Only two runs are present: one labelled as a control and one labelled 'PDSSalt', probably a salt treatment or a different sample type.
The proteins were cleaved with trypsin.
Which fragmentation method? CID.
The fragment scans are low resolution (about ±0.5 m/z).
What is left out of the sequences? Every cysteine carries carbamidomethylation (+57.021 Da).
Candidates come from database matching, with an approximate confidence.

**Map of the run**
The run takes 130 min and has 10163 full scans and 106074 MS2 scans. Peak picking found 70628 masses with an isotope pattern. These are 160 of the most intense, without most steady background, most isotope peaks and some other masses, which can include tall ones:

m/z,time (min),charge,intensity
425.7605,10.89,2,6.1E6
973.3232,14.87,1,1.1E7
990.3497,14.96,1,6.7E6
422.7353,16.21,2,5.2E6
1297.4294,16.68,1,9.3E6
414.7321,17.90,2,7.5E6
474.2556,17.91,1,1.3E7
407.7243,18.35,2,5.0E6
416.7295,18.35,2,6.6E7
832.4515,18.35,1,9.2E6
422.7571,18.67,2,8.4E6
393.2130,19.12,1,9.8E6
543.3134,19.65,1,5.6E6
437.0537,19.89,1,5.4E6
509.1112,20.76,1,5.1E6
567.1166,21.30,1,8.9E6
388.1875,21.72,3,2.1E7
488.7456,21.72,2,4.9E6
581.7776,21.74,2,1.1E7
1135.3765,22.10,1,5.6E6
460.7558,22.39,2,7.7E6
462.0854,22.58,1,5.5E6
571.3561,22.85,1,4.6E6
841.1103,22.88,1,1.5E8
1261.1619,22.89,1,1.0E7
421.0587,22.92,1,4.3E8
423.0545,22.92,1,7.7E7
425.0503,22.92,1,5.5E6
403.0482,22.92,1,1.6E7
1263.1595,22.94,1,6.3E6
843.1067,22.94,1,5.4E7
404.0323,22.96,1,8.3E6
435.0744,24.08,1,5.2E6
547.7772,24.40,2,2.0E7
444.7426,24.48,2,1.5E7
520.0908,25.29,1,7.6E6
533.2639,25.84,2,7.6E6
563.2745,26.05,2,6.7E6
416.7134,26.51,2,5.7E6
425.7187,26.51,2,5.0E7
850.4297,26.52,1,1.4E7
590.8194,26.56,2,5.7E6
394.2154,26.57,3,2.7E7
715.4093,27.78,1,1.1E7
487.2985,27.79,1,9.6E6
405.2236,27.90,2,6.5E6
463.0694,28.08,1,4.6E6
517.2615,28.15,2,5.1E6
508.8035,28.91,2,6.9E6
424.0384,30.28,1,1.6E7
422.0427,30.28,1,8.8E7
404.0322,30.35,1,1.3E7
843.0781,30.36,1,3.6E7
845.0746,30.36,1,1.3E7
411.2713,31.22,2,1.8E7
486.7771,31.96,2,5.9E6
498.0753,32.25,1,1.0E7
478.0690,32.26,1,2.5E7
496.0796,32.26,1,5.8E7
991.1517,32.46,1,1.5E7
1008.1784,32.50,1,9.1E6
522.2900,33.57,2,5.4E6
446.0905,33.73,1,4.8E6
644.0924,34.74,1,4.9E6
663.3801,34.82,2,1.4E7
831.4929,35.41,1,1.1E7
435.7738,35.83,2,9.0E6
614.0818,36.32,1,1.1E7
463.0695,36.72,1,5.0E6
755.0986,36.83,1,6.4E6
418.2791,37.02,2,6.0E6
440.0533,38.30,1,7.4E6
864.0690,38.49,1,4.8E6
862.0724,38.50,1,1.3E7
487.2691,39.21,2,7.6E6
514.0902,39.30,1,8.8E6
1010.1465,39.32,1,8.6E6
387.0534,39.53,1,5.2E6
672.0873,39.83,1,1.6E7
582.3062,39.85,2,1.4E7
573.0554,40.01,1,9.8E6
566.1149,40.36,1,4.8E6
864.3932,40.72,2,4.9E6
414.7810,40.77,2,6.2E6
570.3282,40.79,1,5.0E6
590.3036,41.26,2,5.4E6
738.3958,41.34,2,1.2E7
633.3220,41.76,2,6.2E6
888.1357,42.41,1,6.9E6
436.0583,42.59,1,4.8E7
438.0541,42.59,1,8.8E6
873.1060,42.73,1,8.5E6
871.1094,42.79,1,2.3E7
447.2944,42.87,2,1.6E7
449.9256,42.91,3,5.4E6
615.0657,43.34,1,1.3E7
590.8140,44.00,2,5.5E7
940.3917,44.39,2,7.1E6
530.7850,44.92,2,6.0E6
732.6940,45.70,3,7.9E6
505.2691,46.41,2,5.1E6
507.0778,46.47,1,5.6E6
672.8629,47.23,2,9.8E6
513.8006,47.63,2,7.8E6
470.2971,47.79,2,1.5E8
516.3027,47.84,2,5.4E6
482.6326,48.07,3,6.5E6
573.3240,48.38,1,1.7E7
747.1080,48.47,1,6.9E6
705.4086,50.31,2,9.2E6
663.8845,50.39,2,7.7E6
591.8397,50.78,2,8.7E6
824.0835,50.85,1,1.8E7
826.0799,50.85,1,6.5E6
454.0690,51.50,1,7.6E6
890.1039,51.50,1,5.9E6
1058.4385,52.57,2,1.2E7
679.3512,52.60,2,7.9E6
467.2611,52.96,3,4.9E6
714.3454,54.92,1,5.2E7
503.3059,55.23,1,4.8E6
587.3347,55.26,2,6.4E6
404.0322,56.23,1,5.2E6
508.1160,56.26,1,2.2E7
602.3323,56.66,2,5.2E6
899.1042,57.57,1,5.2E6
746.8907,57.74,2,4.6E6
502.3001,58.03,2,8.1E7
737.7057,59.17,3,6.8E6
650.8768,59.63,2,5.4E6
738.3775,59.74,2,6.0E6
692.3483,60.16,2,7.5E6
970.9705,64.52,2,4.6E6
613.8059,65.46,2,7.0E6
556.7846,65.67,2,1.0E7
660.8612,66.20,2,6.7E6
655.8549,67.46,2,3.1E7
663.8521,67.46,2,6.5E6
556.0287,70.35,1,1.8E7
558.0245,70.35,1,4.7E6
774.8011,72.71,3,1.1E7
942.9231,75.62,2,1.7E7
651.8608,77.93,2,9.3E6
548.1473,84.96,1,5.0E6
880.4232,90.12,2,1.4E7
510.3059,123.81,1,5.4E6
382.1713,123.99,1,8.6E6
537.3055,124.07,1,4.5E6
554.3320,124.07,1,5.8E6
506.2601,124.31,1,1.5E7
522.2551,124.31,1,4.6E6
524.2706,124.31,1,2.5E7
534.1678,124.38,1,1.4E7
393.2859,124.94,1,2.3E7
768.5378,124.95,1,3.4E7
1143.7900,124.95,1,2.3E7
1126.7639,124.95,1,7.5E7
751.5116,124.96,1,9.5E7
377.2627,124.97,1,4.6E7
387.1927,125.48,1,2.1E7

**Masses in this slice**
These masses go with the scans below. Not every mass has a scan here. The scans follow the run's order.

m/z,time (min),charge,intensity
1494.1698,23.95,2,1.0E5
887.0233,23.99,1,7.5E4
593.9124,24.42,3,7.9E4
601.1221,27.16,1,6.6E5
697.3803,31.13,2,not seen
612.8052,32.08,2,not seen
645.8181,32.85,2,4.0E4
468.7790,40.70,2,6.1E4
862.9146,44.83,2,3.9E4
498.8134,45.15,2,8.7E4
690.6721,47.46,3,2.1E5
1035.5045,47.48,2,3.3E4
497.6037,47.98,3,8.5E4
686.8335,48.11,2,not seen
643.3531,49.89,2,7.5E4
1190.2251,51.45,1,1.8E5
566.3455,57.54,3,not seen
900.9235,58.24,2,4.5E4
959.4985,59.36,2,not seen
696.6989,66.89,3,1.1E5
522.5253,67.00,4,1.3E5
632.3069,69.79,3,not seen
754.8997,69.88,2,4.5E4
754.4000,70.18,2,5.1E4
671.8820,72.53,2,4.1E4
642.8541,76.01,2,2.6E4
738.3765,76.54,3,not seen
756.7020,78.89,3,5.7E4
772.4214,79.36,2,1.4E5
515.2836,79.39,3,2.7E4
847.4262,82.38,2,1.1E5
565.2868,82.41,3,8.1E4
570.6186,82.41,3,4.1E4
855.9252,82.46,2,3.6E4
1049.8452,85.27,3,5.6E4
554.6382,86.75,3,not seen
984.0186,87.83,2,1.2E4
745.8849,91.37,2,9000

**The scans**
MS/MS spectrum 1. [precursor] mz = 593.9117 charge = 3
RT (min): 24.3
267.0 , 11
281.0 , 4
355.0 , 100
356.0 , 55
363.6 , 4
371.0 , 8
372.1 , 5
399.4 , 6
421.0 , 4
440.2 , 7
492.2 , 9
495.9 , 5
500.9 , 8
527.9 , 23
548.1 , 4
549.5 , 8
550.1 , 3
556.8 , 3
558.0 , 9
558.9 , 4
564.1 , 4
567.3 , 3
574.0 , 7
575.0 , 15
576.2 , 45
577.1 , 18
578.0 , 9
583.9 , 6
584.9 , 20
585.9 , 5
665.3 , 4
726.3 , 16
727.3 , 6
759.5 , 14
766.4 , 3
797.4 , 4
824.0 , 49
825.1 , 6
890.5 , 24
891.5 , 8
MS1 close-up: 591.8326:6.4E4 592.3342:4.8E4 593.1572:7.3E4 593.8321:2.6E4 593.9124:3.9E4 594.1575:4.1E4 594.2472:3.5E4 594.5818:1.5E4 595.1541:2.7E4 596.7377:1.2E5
Leading candidate: MAADHAADAEAPAHSAED
Probability correct: 0.99
Competing matches: none
Fragment ions: y4+ = 421.0, y5+ = 558.0, y7+ = 726.3, y7++ = 363.6, y8+ = 797.4, y8++ = 399.4, y11++ = 556.8, b10++ = 492.2, b11++ = 527.9, b12++ = 576.2, b16++ = 759.5, b17++ = 824.0, b4-H2O+ = 371.0, y5+ isotope = 558.9, y7+ isotope = 727.3

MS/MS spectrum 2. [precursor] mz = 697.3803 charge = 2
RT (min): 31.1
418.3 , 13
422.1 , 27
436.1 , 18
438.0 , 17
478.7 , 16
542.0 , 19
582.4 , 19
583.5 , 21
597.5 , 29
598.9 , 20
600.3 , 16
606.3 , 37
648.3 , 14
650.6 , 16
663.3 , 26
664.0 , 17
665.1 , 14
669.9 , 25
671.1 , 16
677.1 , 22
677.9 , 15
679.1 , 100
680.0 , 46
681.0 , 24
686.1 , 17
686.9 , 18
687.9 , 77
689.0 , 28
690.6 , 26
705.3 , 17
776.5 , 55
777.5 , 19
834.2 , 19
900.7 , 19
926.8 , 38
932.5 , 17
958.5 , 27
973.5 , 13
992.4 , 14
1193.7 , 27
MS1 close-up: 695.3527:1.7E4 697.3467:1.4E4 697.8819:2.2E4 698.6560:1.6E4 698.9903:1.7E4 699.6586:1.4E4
Leading candidate: TVSSSGVAVTSTAVK
Probability correct: 0.99
Competing matches: none
Fragment ions: y4+ = 418.3, y6+ = 606.3, y7+ = 705.3, y8+ = 776.5, y10+ = 932.5, y13+ = 1193.7, y13++ = 597.5, b7-H2O+ = 600.3, b11-H2O+ = 958.5, parent-H2O++ = 687.9, y8+ isotope = 777.5

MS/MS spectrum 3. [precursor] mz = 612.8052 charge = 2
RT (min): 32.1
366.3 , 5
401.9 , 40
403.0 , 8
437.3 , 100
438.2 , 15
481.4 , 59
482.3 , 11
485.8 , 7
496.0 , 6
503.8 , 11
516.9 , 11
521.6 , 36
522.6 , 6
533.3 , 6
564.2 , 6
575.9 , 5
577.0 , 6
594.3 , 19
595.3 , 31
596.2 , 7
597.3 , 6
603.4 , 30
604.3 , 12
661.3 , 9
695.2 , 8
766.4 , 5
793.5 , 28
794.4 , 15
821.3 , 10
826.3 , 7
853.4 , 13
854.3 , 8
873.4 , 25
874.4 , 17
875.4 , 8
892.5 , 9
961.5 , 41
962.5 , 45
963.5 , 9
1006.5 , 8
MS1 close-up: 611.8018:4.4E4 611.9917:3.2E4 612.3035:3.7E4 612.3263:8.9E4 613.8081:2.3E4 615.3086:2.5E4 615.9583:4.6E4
Leading candidate: FANACGAITATK
Probability correct: 0.99
Competing matches: none
Fragment ions: y5+ = 533.3, y7+ = 661.3, y8+ = 821.3, y9+ = 892.5, y10+ = 1006.5, y10++ = 503.8, b5+ = 564.2

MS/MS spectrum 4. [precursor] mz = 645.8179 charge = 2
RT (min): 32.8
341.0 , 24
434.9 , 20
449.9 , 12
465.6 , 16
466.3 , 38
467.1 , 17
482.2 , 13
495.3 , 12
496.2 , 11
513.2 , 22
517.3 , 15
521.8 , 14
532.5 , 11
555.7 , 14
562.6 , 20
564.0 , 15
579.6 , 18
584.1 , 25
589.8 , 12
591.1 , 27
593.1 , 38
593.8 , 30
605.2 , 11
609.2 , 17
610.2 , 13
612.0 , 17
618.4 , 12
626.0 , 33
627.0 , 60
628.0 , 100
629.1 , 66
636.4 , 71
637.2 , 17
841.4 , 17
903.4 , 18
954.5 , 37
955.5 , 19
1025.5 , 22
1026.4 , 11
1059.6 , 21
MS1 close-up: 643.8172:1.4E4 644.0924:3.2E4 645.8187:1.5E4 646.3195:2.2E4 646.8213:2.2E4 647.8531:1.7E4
Leading candidate: ACGVTRPVIACS
Probability correct: 0.99
Competing matches: none
Fragment ions: y8+ = 903.4, y10+ = 1059.6, b8+ = 841.4, b9+ = 954.5, b10+ = 1025.5, parent-H2O++ = 636.4, b9+ isotope = 955.5, b10+ isotope = 1026.4

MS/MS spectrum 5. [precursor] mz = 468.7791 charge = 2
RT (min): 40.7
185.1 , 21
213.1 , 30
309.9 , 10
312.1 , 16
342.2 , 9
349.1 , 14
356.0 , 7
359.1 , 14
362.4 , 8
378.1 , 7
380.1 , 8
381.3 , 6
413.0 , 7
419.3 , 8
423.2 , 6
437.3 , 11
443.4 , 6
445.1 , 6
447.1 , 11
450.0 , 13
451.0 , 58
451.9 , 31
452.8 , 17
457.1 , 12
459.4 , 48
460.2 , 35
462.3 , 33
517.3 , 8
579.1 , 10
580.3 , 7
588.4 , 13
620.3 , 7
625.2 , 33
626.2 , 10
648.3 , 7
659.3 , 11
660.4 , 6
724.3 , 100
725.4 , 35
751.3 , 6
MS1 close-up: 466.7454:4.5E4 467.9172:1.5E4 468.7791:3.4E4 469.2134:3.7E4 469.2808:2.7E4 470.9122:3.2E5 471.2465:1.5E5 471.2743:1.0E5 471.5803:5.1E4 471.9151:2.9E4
Leading candidate: LVVYLSSR
Probability correct: 0.70
Competing matches: none
Fragment ions: y3+ = 349.1, y4+ = 462.3, y5+ = 625.2, y6+ = 724.3, b2+ = 213.1, b3+ = 312.1, b5+ = 588.4, y4-NH3+ = 445.1, b4-H2O+ = 457.1, a2+ = 185.1, parent-H2O++ = 459.4, y5+ isotope = 626.2, y6+ isotope = 725.4

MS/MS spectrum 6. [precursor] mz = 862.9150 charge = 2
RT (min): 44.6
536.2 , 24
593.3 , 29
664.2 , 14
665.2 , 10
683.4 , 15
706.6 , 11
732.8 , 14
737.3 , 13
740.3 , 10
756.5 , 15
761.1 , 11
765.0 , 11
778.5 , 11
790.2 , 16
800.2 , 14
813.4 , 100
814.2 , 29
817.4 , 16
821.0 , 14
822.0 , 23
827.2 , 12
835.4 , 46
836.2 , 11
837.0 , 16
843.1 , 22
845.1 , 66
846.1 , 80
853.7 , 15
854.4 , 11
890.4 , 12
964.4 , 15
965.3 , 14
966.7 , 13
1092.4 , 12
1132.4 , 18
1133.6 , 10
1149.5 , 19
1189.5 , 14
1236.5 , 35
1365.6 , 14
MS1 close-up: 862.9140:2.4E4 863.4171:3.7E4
Leading candidate: FLVESGGAEGNAGPTYR
Probability correct: 0.99
Competing matches: none
Fragment ions: y4+ = 536.2, y5+ = 593.3, y6+ = 664.2, y7+ = 778.5, y8+ = 835.4, y9+ = 964.4, y11+ = 1092.4, y12+ = 1149.5, y13+ = 1236.5, y14+ = 1365.6, y14++ = 683.4, y15++ = 732.8, b9+ = 890.4, b12+ = 1132.4, b13+ = 1189.5, y8-H2O+ = 817.4, b12+ isotope = 1133.6

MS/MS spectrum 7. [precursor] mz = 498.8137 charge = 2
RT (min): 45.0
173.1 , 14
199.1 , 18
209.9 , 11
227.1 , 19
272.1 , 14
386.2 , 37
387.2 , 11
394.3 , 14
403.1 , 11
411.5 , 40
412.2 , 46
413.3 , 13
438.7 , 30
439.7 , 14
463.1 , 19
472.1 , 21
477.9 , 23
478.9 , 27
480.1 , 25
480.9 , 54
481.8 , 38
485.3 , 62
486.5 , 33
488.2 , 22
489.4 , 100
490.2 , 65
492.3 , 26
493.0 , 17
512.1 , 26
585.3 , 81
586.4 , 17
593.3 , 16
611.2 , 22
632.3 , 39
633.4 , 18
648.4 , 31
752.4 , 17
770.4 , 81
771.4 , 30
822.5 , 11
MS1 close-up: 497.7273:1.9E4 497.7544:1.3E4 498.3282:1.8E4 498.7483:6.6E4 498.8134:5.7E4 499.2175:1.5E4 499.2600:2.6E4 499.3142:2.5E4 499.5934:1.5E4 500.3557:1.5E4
Leading candidate: ILGQPSLIR
Probability correct: 0.70
Competing matches: none
Fragment ions: y4+ = 488.2, y5+ = 585.3, y7+ = 770.4, y7++ = 386.2, b2+ = 227.1, b4+ = 412.2, b8+ = 822.5, y7-H2O+ = 752.4, b5-NH3+ = 492.3, a2+ = 199.1, parent-H2O++ = 489.4, b4+ isotope = 413.3, y5+ isotope = 586.4, y7+ isotope = 771.4

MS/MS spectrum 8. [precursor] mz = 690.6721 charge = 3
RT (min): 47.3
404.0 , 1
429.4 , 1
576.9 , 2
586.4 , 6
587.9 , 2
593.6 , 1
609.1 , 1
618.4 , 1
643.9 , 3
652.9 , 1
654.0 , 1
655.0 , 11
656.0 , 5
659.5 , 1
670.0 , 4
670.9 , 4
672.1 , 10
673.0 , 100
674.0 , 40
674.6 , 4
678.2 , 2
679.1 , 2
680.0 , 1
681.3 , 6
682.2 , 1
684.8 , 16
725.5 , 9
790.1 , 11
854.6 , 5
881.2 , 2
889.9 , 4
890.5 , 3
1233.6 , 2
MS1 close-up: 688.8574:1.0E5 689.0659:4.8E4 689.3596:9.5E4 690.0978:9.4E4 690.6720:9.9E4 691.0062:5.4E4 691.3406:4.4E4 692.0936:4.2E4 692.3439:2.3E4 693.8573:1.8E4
Leading candidate: QYAEEYDAQDKELVQLK
Probability correct: 0.99
Competing matches: none
Fragment ions: y10++ = 586.4, y11++ = 643.9, y12++ = 725.5, y13++ = 790.1, y14++ = 854.6, y15++ = 889.9, parent-H2O+++ = 684.8

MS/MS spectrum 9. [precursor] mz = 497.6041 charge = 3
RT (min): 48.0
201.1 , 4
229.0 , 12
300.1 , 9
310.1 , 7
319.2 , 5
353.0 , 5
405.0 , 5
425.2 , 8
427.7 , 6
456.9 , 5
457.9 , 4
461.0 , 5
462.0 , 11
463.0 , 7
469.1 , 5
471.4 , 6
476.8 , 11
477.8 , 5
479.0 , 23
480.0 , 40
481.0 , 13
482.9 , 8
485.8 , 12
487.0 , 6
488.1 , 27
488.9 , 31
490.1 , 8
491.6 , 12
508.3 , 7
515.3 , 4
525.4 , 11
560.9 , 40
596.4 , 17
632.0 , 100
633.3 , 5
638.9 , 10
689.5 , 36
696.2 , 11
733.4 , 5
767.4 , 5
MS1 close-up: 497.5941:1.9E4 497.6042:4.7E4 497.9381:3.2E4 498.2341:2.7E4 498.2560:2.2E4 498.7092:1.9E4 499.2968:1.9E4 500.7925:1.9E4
Leading candidate: IDAAAAEVLEPHVR
Probability correct: 0.99
Competing matches: none
Fragment ions: y4+ = 508.3, y5++ = 319.2, y7++ = 425.2, y9++ = 525.4, y10++ = 560.9, y11++ = 596.4, y12++ = 632.0, y13++ = 689.5, b2+ = 229.0, b3+ = 300.1, b9++ = 427.7, y6-NH3+ = 733.4, b4-H2O+ = 353.0, a2+ = 201.1, parent-H2O+++ = 491.6

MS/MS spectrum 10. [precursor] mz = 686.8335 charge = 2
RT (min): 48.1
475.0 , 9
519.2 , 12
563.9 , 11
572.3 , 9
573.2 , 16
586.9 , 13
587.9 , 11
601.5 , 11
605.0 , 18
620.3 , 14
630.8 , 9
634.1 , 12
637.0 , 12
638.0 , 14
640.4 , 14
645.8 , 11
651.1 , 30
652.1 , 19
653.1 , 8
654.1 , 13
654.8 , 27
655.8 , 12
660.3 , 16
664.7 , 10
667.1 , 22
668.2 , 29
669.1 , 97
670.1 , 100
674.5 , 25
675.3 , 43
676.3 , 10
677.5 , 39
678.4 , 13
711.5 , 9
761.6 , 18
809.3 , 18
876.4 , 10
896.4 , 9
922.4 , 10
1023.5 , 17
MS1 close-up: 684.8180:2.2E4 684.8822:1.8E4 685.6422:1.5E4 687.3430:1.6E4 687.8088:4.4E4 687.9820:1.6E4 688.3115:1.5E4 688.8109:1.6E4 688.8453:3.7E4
Leading candidate: SYVTLSAEYDPK
Probability correct: 0.90
Competing matches: none
Fragment ions: y5+ = 651.1, y7+ = 809.3, y8+ = 922.4, y9+ = 1023.5, parent-H2O++ = 677.5

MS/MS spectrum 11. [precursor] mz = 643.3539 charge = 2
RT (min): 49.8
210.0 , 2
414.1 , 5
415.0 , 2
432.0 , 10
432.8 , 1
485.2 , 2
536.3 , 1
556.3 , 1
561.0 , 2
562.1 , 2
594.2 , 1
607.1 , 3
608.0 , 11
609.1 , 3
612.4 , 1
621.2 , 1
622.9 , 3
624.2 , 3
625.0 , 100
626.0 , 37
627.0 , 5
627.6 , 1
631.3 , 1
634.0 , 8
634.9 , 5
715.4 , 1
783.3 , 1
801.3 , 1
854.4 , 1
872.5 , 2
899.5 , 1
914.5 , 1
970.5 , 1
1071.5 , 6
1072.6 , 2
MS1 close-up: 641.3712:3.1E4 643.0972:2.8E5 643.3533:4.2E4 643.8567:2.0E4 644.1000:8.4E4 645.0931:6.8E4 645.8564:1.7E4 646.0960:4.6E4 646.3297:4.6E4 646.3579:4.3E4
Leading candidate: TITADDLAAPGLK
Probability correct: 0.90
Competing matches: none
Fragment ions: y4+ = 414.1, y5+ = 485.2, y11+ = 1071.5, parent-H2O++ = 634.0, y4+ isotope = 415.0, y11+ isotope = 1072.6

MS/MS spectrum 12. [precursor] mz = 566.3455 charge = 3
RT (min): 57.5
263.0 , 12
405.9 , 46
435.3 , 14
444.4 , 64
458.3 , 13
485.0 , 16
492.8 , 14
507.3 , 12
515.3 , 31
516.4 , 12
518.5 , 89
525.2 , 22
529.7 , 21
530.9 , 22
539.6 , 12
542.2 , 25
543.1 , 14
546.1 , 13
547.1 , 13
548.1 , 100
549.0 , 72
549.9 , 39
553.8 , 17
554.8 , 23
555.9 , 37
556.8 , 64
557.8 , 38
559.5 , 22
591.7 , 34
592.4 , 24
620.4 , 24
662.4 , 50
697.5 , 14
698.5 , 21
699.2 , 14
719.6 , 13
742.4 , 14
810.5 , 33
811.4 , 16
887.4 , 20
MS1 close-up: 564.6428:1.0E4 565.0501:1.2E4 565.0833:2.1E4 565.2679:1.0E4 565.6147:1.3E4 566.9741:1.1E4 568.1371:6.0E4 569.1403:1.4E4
Leading candidate: RPPPTIPGAPVVGGLLR
Probability correct: 0.90
Competing matches: none
Fragment ions: y4+ = 458.3, y5+ = 515.3, y8+ = 810.5, y8++ = 405.9, y11++ = 518.5, b6+ = 662.4, b9+ = 887.4, b9++ = 444.4, b10++ = 492.8, b12++ = 591.7, b13++ = 620.4, b7-NH3+ = 742.4, b9-H2O++ = 435.3, y5+ isotope = 516.4, y8+ isotope = 811.4

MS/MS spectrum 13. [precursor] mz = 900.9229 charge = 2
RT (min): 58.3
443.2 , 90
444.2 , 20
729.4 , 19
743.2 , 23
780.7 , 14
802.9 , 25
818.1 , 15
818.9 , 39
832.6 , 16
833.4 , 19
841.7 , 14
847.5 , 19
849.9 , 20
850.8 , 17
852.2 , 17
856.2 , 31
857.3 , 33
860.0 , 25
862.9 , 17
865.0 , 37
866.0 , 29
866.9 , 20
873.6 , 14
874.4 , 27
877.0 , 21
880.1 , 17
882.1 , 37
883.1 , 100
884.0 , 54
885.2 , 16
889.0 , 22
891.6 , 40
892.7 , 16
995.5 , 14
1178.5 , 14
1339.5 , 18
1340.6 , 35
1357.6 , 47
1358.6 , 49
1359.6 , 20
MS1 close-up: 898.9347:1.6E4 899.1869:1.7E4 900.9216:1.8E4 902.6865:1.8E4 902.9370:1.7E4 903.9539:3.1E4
Leading candidate: TVDSGYGLCSAFVPGNR via the M+1 peak
Probability correct: 0.30
Competing matches: none
Fragment ions: y4+ = 443.2, y8+ = 847.5, y12+ = 1340.6, y16++ = 849.9, b13+ = 1357.6, b13-H2O+ = 1339.5, y14++ or y7-NH3+ = 743.2, parent-H2O++ = 891.6, y4+ isotope = 444.2, b13+ isotope = 1358.6

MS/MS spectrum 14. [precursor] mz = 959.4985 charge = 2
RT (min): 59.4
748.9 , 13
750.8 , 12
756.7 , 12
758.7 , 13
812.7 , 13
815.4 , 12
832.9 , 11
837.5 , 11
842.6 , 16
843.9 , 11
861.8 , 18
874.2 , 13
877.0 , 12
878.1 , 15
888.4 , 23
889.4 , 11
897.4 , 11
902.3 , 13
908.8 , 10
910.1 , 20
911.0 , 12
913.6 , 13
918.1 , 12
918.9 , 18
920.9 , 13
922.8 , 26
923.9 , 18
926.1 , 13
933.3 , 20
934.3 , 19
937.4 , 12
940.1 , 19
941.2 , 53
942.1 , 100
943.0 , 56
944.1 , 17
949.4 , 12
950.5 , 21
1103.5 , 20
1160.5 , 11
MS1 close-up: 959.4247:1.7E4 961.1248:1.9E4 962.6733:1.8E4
Leading candidate: VIGVFLEGGSADENQAIAK
Probability correct: 0.60
Competing matches: none
Fragment ions: y8+ = 888.4, y11+ = 1103.5, y12+ = 1160.5, b8+ = 815.4, parent-H2O++ = 950.5, y8+ isotope = 889.4

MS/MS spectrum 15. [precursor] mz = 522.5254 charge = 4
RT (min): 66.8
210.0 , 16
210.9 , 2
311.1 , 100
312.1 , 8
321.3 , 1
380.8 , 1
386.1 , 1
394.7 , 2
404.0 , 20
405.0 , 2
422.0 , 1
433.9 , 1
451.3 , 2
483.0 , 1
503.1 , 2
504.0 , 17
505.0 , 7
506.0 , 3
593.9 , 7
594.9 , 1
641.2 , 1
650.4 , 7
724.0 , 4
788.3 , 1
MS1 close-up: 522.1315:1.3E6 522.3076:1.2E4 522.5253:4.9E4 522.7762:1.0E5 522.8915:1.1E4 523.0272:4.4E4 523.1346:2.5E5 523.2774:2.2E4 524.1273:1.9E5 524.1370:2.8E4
Leading candidate: LHFDQFIEQLKPSDLEK
Probability correct: 0.90
Competing matches: none
Fragment ions: y4+ = 504.0, y10++ = 593.9, y11++ = 650.4, y12++ = 724.0, y4+ isotope = 505.0

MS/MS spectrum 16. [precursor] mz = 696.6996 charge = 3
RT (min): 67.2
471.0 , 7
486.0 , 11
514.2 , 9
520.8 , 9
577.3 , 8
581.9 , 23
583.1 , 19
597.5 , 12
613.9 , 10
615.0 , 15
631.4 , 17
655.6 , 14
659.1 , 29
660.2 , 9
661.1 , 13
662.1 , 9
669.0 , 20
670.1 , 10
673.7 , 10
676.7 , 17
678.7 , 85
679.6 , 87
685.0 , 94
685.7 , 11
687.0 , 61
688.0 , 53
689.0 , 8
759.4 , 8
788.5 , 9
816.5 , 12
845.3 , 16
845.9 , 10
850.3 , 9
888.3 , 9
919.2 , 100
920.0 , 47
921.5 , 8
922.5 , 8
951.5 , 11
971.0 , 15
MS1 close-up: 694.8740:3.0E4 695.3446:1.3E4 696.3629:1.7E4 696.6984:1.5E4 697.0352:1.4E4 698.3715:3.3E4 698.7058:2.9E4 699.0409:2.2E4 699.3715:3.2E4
Leading candidate: LHFDQFIEQLKPSDLEK via the M+1 peak
Probability correct: 0.90
Competing matches: none
Fragment ions: y7+ = 816.5, y14++ = 845.3, y15++ = 919.2, b14++ = 850.3, b16++ = 971.0

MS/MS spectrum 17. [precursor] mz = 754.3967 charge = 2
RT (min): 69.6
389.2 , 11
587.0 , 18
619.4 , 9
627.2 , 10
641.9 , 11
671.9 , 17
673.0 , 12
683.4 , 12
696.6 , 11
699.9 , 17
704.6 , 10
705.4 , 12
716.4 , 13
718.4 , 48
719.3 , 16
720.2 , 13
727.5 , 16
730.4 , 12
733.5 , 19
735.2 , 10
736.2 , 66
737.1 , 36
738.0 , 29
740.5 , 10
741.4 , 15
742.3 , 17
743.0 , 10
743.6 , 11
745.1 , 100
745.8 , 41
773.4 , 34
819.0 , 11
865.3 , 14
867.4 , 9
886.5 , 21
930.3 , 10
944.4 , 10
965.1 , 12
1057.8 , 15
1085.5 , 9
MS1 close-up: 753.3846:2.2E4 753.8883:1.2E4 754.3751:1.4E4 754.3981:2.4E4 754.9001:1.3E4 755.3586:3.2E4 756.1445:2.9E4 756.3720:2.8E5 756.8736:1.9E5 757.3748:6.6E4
Leading candidate: QFFAQIGEVVDVR
Probability correct: 0.99
Competing matches: none
Fragment ions: y3+ = 389.2, y6+ = 716.4, y7+ = 773.4, y8+ = 886.5, y10+ = 1085.5, b6+ = 735.2, b6-NH3+ = 718.4, parent-H2O++ = 745.1, b6-NH3+ isotope = 719.3

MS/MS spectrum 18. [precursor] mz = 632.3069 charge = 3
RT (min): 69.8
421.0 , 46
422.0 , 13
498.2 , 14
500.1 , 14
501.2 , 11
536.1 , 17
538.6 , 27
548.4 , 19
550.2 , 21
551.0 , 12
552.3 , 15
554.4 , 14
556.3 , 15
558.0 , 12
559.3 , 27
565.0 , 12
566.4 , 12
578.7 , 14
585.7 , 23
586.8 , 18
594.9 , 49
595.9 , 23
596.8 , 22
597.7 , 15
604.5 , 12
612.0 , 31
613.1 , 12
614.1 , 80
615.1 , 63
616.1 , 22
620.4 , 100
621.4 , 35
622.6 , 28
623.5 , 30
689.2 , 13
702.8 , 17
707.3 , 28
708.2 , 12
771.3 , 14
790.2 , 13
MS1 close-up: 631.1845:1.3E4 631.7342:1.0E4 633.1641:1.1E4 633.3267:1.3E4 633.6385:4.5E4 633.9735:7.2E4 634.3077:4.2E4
Leading candidate: FSPNNFAPTIVSGSWDR
Probability correct: 0.60
Competing matches: none
Fragment ions: y5+ = 620.4, y10++ = 559.3, y11++ or b11++ = 594.9, b6-H2O+ or y6-H2O+ = 689.2, y6+ or b6+ = 707.3, y5+ isotope = 621.4

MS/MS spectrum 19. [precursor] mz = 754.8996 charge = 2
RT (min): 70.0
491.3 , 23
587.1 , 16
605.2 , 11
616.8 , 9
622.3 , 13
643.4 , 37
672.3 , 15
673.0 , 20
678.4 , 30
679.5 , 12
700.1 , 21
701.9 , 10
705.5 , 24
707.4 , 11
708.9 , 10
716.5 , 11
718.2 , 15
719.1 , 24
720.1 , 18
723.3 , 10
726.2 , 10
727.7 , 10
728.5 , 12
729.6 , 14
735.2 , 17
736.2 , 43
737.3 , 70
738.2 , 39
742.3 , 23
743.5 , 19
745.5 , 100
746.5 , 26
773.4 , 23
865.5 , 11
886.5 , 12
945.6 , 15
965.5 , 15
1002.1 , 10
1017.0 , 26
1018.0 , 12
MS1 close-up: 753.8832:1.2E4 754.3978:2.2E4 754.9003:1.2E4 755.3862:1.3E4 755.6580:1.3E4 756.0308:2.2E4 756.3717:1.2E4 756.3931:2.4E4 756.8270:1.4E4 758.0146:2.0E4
Leading candidate: QFFAQIGEVVDVR via the M+1 peak
Probability correct: 0.75
Competing matches: none
Fragment ions: y5+ = 587.1, y7+ = 773.4, y8+ = 886.5, y11++ = 616.8, b5+ = 622.3, b6+ = 735.2, b5-NH3+ = 605.2, b6-NH3+ = 718.2, parent-H2O++ = 745.5

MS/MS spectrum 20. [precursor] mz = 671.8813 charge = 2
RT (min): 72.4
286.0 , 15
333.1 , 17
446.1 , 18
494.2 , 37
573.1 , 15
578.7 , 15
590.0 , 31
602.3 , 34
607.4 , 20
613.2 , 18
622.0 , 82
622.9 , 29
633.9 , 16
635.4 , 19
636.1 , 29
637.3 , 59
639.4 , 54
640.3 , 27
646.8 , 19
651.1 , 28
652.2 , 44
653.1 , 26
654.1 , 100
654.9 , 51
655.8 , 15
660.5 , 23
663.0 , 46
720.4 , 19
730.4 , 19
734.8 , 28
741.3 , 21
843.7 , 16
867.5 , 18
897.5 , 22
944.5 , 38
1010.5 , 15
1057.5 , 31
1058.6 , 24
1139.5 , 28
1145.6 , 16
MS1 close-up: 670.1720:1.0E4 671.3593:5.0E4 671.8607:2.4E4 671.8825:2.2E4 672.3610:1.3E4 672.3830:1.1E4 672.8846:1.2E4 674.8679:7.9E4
Leading candidate: DAVITLQGVLEGK
Probability correct: 0.50
Competing matches: DAVLTLQGVLEGK (0.50)
The I/L forms fit the peaks equally well.
Fragment ions, taking the likeliest candidate: y3+ = 333.1, y4+ = 446.1, y6+ = 602.3, y7+ = 730.4, y8+ = 843.7, y9+ = 944.5, y10+ = 1057.5, y11++ = 578.7, b3+ = 286.0, b6+ = 613.2, b7+ = 741.3, b9+ = 897.5, b10+ = 1010.5, b11+ = 1139.5, parent-H2O++ = 663.0, y10+ isotope = 1058.6

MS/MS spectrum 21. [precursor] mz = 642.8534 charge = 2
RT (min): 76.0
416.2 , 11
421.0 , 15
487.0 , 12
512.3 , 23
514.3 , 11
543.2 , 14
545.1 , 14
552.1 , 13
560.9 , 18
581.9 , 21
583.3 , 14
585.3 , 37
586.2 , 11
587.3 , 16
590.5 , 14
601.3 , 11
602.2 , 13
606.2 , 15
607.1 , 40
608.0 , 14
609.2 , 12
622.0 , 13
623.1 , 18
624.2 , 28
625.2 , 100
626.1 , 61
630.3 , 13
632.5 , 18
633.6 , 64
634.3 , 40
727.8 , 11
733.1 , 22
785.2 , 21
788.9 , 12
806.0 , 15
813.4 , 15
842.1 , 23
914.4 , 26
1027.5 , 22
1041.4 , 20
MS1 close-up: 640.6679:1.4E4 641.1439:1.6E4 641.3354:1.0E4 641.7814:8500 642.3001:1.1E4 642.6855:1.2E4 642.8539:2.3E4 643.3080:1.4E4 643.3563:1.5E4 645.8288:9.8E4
Leading candidate: WALTDIPIMPK
Probability correct: 0.99
Competing matches: none
Fragment ions: y5+ = 585.3, y7+ = 813.4, y8+ = 914.4, y9+ = 1027.5, y9++ = 514.3, b5+ = 587.3, b9+ = 1041.4, parent-H2O++ = 633.6, y5+ isotope = 586.2

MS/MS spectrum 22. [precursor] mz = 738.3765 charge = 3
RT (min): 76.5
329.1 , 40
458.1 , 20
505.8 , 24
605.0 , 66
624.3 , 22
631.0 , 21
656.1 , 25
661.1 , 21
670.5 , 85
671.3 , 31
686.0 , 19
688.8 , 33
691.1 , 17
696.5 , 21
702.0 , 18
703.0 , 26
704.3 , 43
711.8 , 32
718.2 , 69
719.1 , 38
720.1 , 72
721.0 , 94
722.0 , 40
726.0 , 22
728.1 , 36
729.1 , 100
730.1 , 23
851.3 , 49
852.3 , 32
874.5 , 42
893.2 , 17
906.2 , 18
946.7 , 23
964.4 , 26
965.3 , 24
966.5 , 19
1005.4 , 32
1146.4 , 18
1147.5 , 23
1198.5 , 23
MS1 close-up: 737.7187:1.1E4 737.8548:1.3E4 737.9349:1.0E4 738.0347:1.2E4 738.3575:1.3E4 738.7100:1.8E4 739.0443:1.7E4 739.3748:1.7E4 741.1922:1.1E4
Leading candidate: GFVVDGEAVMPTPEEVVAAAPK
Probability correct: 0.90
Competing matches: none
Fragment ions: y10++ = 505.8, y12++ = 605.0, y13++ = 670.5, y14++ = 720.1, y18++ = 906.2, b7+ = 704.3, b9+ = 874.5, b10+ or y20++ = 1005.4

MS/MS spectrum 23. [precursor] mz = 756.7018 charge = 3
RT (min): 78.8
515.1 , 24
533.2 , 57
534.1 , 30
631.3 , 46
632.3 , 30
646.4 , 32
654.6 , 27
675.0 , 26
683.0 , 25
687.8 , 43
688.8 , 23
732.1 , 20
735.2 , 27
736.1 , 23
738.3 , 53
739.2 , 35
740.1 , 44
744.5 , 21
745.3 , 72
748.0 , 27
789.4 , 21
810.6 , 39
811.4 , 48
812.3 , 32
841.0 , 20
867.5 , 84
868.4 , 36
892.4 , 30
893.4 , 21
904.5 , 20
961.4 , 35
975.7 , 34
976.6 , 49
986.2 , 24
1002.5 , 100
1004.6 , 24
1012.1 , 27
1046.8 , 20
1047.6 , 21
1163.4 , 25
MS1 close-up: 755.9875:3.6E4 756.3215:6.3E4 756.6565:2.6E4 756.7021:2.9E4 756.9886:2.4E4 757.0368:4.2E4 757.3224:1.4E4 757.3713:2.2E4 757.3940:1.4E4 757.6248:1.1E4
Leading candidate: TAFGAVFDAADAGLGDGPVQFNK
Probability correct: 0.60
Competing matches: none
Fragment ions: y7+ = 789.4, y8+ = 904.5, y9+ = 961.4, b14++ = 654.6, b15++ = 683.0, b21++ = 1004.6

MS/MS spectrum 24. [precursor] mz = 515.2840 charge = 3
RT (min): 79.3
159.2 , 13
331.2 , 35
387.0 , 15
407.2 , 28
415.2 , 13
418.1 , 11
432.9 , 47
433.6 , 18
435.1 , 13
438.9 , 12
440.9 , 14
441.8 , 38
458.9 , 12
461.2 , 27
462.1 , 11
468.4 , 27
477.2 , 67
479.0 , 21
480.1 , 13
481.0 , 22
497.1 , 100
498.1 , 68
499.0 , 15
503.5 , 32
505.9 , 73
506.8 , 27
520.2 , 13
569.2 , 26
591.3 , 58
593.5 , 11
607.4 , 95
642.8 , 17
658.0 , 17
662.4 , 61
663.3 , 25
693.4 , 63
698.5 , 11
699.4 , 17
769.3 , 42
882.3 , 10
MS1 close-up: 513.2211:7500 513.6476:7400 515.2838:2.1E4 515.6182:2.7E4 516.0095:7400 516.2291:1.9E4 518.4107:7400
Leading candidate: SAATPPDELAALFLK
Probability correct: 0.99
Competing matches: none
Fragment ions: y3+ = 407.2, y4+ = 520.2, y5+ = 591.3, y6+ = 662.4, y11++ = 607.4, y12++ = 658.0, y13++ = 693.4, b4+ = 331.2, b8+ = 769.3, b9+ = 882.3, b9++ = 441.8, b10++ = 477.2, b12++ = 569.2, b13++ = 642.8, b14++ = 699.4, b9-H2O++ = 432.9, b10-H2O++ = 468.4, y6+ isotope = 663.3

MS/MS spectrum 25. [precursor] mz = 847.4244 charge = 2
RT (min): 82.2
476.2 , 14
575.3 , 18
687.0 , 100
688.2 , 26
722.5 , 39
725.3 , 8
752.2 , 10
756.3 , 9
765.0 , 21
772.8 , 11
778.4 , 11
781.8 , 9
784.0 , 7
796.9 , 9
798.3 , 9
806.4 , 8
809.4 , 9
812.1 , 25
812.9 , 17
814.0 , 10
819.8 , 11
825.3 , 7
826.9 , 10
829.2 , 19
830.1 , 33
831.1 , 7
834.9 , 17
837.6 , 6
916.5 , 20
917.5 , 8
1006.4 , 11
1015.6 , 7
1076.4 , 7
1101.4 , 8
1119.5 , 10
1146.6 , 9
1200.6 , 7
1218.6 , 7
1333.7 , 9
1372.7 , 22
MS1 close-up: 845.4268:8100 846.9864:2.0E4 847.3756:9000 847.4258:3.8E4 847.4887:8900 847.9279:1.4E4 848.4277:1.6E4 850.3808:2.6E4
Leading candidate: SYAPEMVEVLVDSVR
Probability correct: 0.99
Competing matches: none
Fragment ions: y4+ = 476.2, y5+ = 575.3, y8+ = 916.5, y9+ = 1015.6, y10+ = 1146.6, y12+ = 1372.7, y12++ = 687.0, y13++ = 722.5, b7+ = 778.4, b9+ = 1006.4, b10+ = 1119.5, b11+ = 1218.6, b12+ = 1333.7, b10-H2O+ = 1101.4, b11-H2O+ = 1200.6, y8+ isotope = 917.5

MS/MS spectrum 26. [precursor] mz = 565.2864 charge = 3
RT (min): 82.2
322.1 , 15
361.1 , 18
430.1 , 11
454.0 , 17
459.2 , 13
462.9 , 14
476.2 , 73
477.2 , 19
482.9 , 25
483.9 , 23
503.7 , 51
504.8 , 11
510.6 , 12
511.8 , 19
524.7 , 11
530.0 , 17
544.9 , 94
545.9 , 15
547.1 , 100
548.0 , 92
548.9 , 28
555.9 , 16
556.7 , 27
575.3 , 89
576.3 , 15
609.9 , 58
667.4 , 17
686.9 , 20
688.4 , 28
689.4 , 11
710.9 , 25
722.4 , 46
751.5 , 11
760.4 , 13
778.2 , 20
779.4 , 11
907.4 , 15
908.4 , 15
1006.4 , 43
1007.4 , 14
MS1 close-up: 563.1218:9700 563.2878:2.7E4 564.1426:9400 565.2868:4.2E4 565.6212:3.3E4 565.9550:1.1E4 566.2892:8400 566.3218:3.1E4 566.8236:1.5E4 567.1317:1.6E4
Same neutral mass as scan 25, in a different charge state and at about the same time. The peaks in common include scan 25's b7+, b9+, y4+, y5+, y12++ and y13++.
Leading candidate: SYAPEMVEVLVDSVR
Probability correct: 0.99
Competing matches: none
Fragment ions: y3+ = 361.1, y4+ = 476.2, y5+ = 575.3, y6+ = 688.4, y12++ = 686.9, y13++ = 722.4, b3+ = 322.1, b7+ = 778.2, b8+ = 907.4, b8++ = 454.0, b9+ = 1006.4, b9++ = 503.7, b11++ = 609.9, b12++ = 667.4, b13++ = 710.9, b14++ = 760.4, b14-H2O++ = 751.5, y8++ or y4-NH3+ = 459.2, y4+ isotope = 477.2, y5+ isotope = 576.3, y6+ isotope = 689.4, b7+ isotope = 779.4, b9+ isotope = 1007.4

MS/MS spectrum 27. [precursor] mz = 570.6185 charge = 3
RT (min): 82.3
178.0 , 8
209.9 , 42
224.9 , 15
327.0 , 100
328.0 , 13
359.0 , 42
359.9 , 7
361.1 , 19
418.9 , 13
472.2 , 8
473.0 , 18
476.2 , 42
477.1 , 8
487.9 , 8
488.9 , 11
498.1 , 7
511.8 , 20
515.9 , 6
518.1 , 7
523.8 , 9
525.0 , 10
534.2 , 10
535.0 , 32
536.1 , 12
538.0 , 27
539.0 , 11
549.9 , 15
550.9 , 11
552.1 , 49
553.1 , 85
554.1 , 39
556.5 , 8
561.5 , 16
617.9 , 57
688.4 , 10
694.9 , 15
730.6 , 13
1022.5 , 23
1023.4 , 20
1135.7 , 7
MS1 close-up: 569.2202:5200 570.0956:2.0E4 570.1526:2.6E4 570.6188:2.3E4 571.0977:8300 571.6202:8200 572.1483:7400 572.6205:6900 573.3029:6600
Against scan 26, the neutral mass is about 16.00 Da heavier. The peaks in common include that scan's y3+, y4+ and y6+. Shifted by that mass, divided by the ion's charge: that scan's b9+ to 1022.5, b9++ to 511.8, b11++ to 617.9, y12++ to 694.9, y13++ to 730.6.
Leading candidate: SYAPEM[Oxidation]VEVLVDSVR
Probability correct: 0.90
Competing matches: none
Fragment ions: y3+ = 361.1, y4+ = 476.2, y6+ = 688.4, y12++ = 694.9, y13++ = 730.6, b4+ = 418.9, b9+ = 1022.5, b9++ = 511.8, b10+ = 1135.7, b11++ = 617.9, y4+ isotope = 477.1

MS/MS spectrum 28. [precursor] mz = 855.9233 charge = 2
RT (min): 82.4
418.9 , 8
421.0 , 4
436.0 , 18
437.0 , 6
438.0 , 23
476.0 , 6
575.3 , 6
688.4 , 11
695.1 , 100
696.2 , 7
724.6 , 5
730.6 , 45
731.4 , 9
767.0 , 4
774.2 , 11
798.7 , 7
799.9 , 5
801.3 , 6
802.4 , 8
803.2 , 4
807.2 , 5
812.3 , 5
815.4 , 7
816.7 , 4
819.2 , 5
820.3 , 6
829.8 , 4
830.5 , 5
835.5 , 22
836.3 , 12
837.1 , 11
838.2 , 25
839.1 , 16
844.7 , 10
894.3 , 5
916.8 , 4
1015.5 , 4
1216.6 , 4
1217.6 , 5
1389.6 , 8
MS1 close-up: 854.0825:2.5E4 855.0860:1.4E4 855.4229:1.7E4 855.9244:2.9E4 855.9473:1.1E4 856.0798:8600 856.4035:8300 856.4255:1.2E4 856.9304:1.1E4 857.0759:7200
Leading candidate: SYAPEM[Oxidation]VEVLVDSVR via the M+1 peak
Probability correct: 0.99
Competing matches: none
Fragment ions: y4+ = 476.0, y5+ = 575.3, y6+ = 688.4, y9+ = 1015.5, y13++ = 730.6, b4+ = 418.9, b6+ = 695.1, b11-H2O+ = 1216.6, b6+ isotope = 696.2

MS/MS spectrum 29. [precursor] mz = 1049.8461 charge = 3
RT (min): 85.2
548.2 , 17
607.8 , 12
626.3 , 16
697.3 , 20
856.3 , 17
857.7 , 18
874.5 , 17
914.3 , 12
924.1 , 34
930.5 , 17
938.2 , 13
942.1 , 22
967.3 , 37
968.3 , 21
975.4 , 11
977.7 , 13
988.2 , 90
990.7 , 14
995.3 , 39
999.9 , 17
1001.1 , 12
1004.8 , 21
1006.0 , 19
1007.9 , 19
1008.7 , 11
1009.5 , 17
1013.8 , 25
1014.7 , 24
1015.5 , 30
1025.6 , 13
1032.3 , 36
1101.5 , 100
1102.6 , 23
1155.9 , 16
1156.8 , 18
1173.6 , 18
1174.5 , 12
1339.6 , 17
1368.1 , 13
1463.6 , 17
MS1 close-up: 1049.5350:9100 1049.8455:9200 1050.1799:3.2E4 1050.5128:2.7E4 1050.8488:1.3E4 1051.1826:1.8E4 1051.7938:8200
Leading candidate: VNSLTSIDTEIPYSYYSLPFCAPPEGVK
Probability correct: 0.90
Competing matches: none
Fragment ions: y6+ = 626.3, y7+ = 697.3, y10+ = 1101.5, y11++ = 607.8, y17++ = 988.2, y24++ = 1368.1, b11+ = 1173.6, b16++ = 924.1, b17++ = 967.3, y16-H2O++ = 930.5, y10+ isotope = 1102.6, b11+ isotope = 1174.5

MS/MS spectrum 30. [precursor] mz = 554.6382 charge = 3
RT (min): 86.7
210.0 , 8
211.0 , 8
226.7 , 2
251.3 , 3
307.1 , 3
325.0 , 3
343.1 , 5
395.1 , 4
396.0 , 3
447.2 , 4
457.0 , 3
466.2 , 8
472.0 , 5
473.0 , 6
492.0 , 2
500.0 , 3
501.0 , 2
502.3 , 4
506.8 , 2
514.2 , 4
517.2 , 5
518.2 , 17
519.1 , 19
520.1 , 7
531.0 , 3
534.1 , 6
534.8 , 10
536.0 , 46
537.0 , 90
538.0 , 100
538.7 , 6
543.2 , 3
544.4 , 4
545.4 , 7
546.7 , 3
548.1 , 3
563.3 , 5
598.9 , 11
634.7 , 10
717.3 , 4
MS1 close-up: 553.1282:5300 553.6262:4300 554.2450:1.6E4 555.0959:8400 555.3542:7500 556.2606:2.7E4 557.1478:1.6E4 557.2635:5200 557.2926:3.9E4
Leading candidate: LTAAWLQDLLAAGYR
Probability correct: 0.90
Competing matches: none
Fragment ions: y3+ = 395.1, y4+ = 466.2, y5+ = 537.0, b5+ = 543.2, b11++ = 598.9, b12++ = 634.7, y5-H2O+ = 519.1

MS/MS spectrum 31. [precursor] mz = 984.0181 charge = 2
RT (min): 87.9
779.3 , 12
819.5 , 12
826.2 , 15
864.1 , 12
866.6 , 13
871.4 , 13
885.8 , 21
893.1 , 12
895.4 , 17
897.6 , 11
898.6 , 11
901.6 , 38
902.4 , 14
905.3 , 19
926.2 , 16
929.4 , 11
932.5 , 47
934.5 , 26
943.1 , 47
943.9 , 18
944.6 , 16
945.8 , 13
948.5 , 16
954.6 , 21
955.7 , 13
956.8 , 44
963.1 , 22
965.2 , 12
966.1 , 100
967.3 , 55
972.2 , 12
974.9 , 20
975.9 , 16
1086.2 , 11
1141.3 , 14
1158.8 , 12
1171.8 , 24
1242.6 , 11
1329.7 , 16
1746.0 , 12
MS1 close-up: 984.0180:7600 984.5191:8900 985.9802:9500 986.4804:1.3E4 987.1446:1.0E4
Leading candidate: LLNPISSAMFDQFVSIGK
Probability correct: 0.90
Competing matches: none
Fragment ions: y11+ = 1242.6, y12+ = 1329.7, b8-NH3+ = 779.3, b16-H2O+ = 1746.0, y10+ or b11-H2O+ = 1171.8, parent-H2O++ = 974.9

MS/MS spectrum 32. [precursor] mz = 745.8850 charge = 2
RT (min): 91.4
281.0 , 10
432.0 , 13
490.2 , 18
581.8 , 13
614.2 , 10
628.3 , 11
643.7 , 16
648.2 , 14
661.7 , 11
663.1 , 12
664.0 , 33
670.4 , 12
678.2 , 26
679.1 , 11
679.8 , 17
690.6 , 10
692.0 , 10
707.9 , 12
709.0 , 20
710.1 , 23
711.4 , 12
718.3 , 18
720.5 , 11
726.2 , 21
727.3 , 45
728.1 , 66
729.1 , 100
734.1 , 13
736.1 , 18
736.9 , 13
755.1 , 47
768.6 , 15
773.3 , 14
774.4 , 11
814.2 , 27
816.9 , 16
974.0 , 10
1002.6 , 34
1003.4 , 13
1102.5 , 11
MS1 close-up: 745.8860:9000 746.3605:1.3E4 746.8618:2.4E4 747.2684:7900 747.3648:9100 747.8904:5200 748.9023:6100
Leading candidate: [Gln->pyro-Glu]-QFFAQIGEVVDVR
Probability correct: 0.90
Competing matches: none
Fragment ions: y7+ = 773.3, y12++ = 690.6, b6+ = 718.3, b10+ = 1102.5

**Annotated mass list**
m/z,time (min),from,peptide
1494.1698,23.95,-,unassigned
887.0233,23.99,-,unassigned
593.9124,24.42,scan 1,MAADHAADAEAPAHSAED
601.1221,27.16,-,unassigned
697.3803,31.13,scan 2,TVSSSGVAVTSTAVK
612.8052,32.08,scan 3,FANACGAITATK
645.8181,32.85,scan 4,ACGVTRPVIACS
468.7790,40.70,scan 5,LVVYLSSR (uncertain)
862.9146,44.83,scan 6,FLVESGGAEGNAGPTYR
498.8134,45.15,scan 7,ILGQPSLIR (uncertain)
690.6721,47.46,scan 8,QYAEEYDAQDKELVQLK
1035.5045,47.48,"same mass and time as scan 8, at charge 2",QYAEEYDAQDKELVQLK
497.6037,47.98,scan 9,IDAAAAEVLEPHVR
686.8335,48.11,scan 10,SYVTLSAEYDPK
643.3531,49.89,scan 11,TITADDLAAPGLK
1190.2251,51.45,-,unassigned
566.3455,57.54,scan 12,RPPPTIPGAPVVGGLLR
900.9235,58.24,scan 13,TVDSGYGLCSAFVPGNR via the M+1 peak (only a guess)
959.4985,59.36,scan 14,VIGVFLEGGSADENQAIAK (uncertain)
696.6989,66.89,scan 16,LHFDQFIEQLKPSDLEK via the M+1 peak
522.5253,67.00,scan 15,LHFDQFIEQLKPSDLEK
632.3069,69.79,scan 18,FSPNNFAPTIVSGSWDR (uncertain)
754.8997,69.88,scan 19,QFFAQIGEVVDVR via the M+1 peak (uncertain)
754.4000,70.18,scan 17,QFFAQIGEVVDVR
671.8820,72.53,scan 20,DAVITLQGVLEGK (I or L uncertain)
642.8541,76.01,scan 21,WALTDIPIMPK
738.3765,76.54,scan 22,GFVVDGEAVMPTPEEVVAAAPK
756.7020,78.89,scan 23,TAFGAVFDAADAGLGDGPVQFNK (uncertain)
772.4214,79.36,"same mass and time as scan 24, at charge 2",SAATPPDELAALFLK
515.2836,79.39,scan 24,SAATPPDELAALFLK
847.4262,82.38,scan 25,SYAPEMVEVLVDSVR
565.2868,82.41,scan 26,SYAPEMVEVLVDSVR
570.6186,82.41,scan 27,SYAPEM[Oxidation]VEVLVDSVR
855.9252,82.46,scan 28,SYAPEM[Oxidation]VEVLVDSVR via the M+1 peak
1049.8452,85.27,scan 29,VNSLTSIDTEIPYSYYSLPFCAPPEGVK
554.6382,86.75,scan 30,LTAAWLQDLLAAGYR
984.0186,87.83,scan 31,LLNPISSAMFDQFVSIGK
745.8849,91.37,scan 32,[Gln->pyro-Glu]-QFFAQIGEVVDVR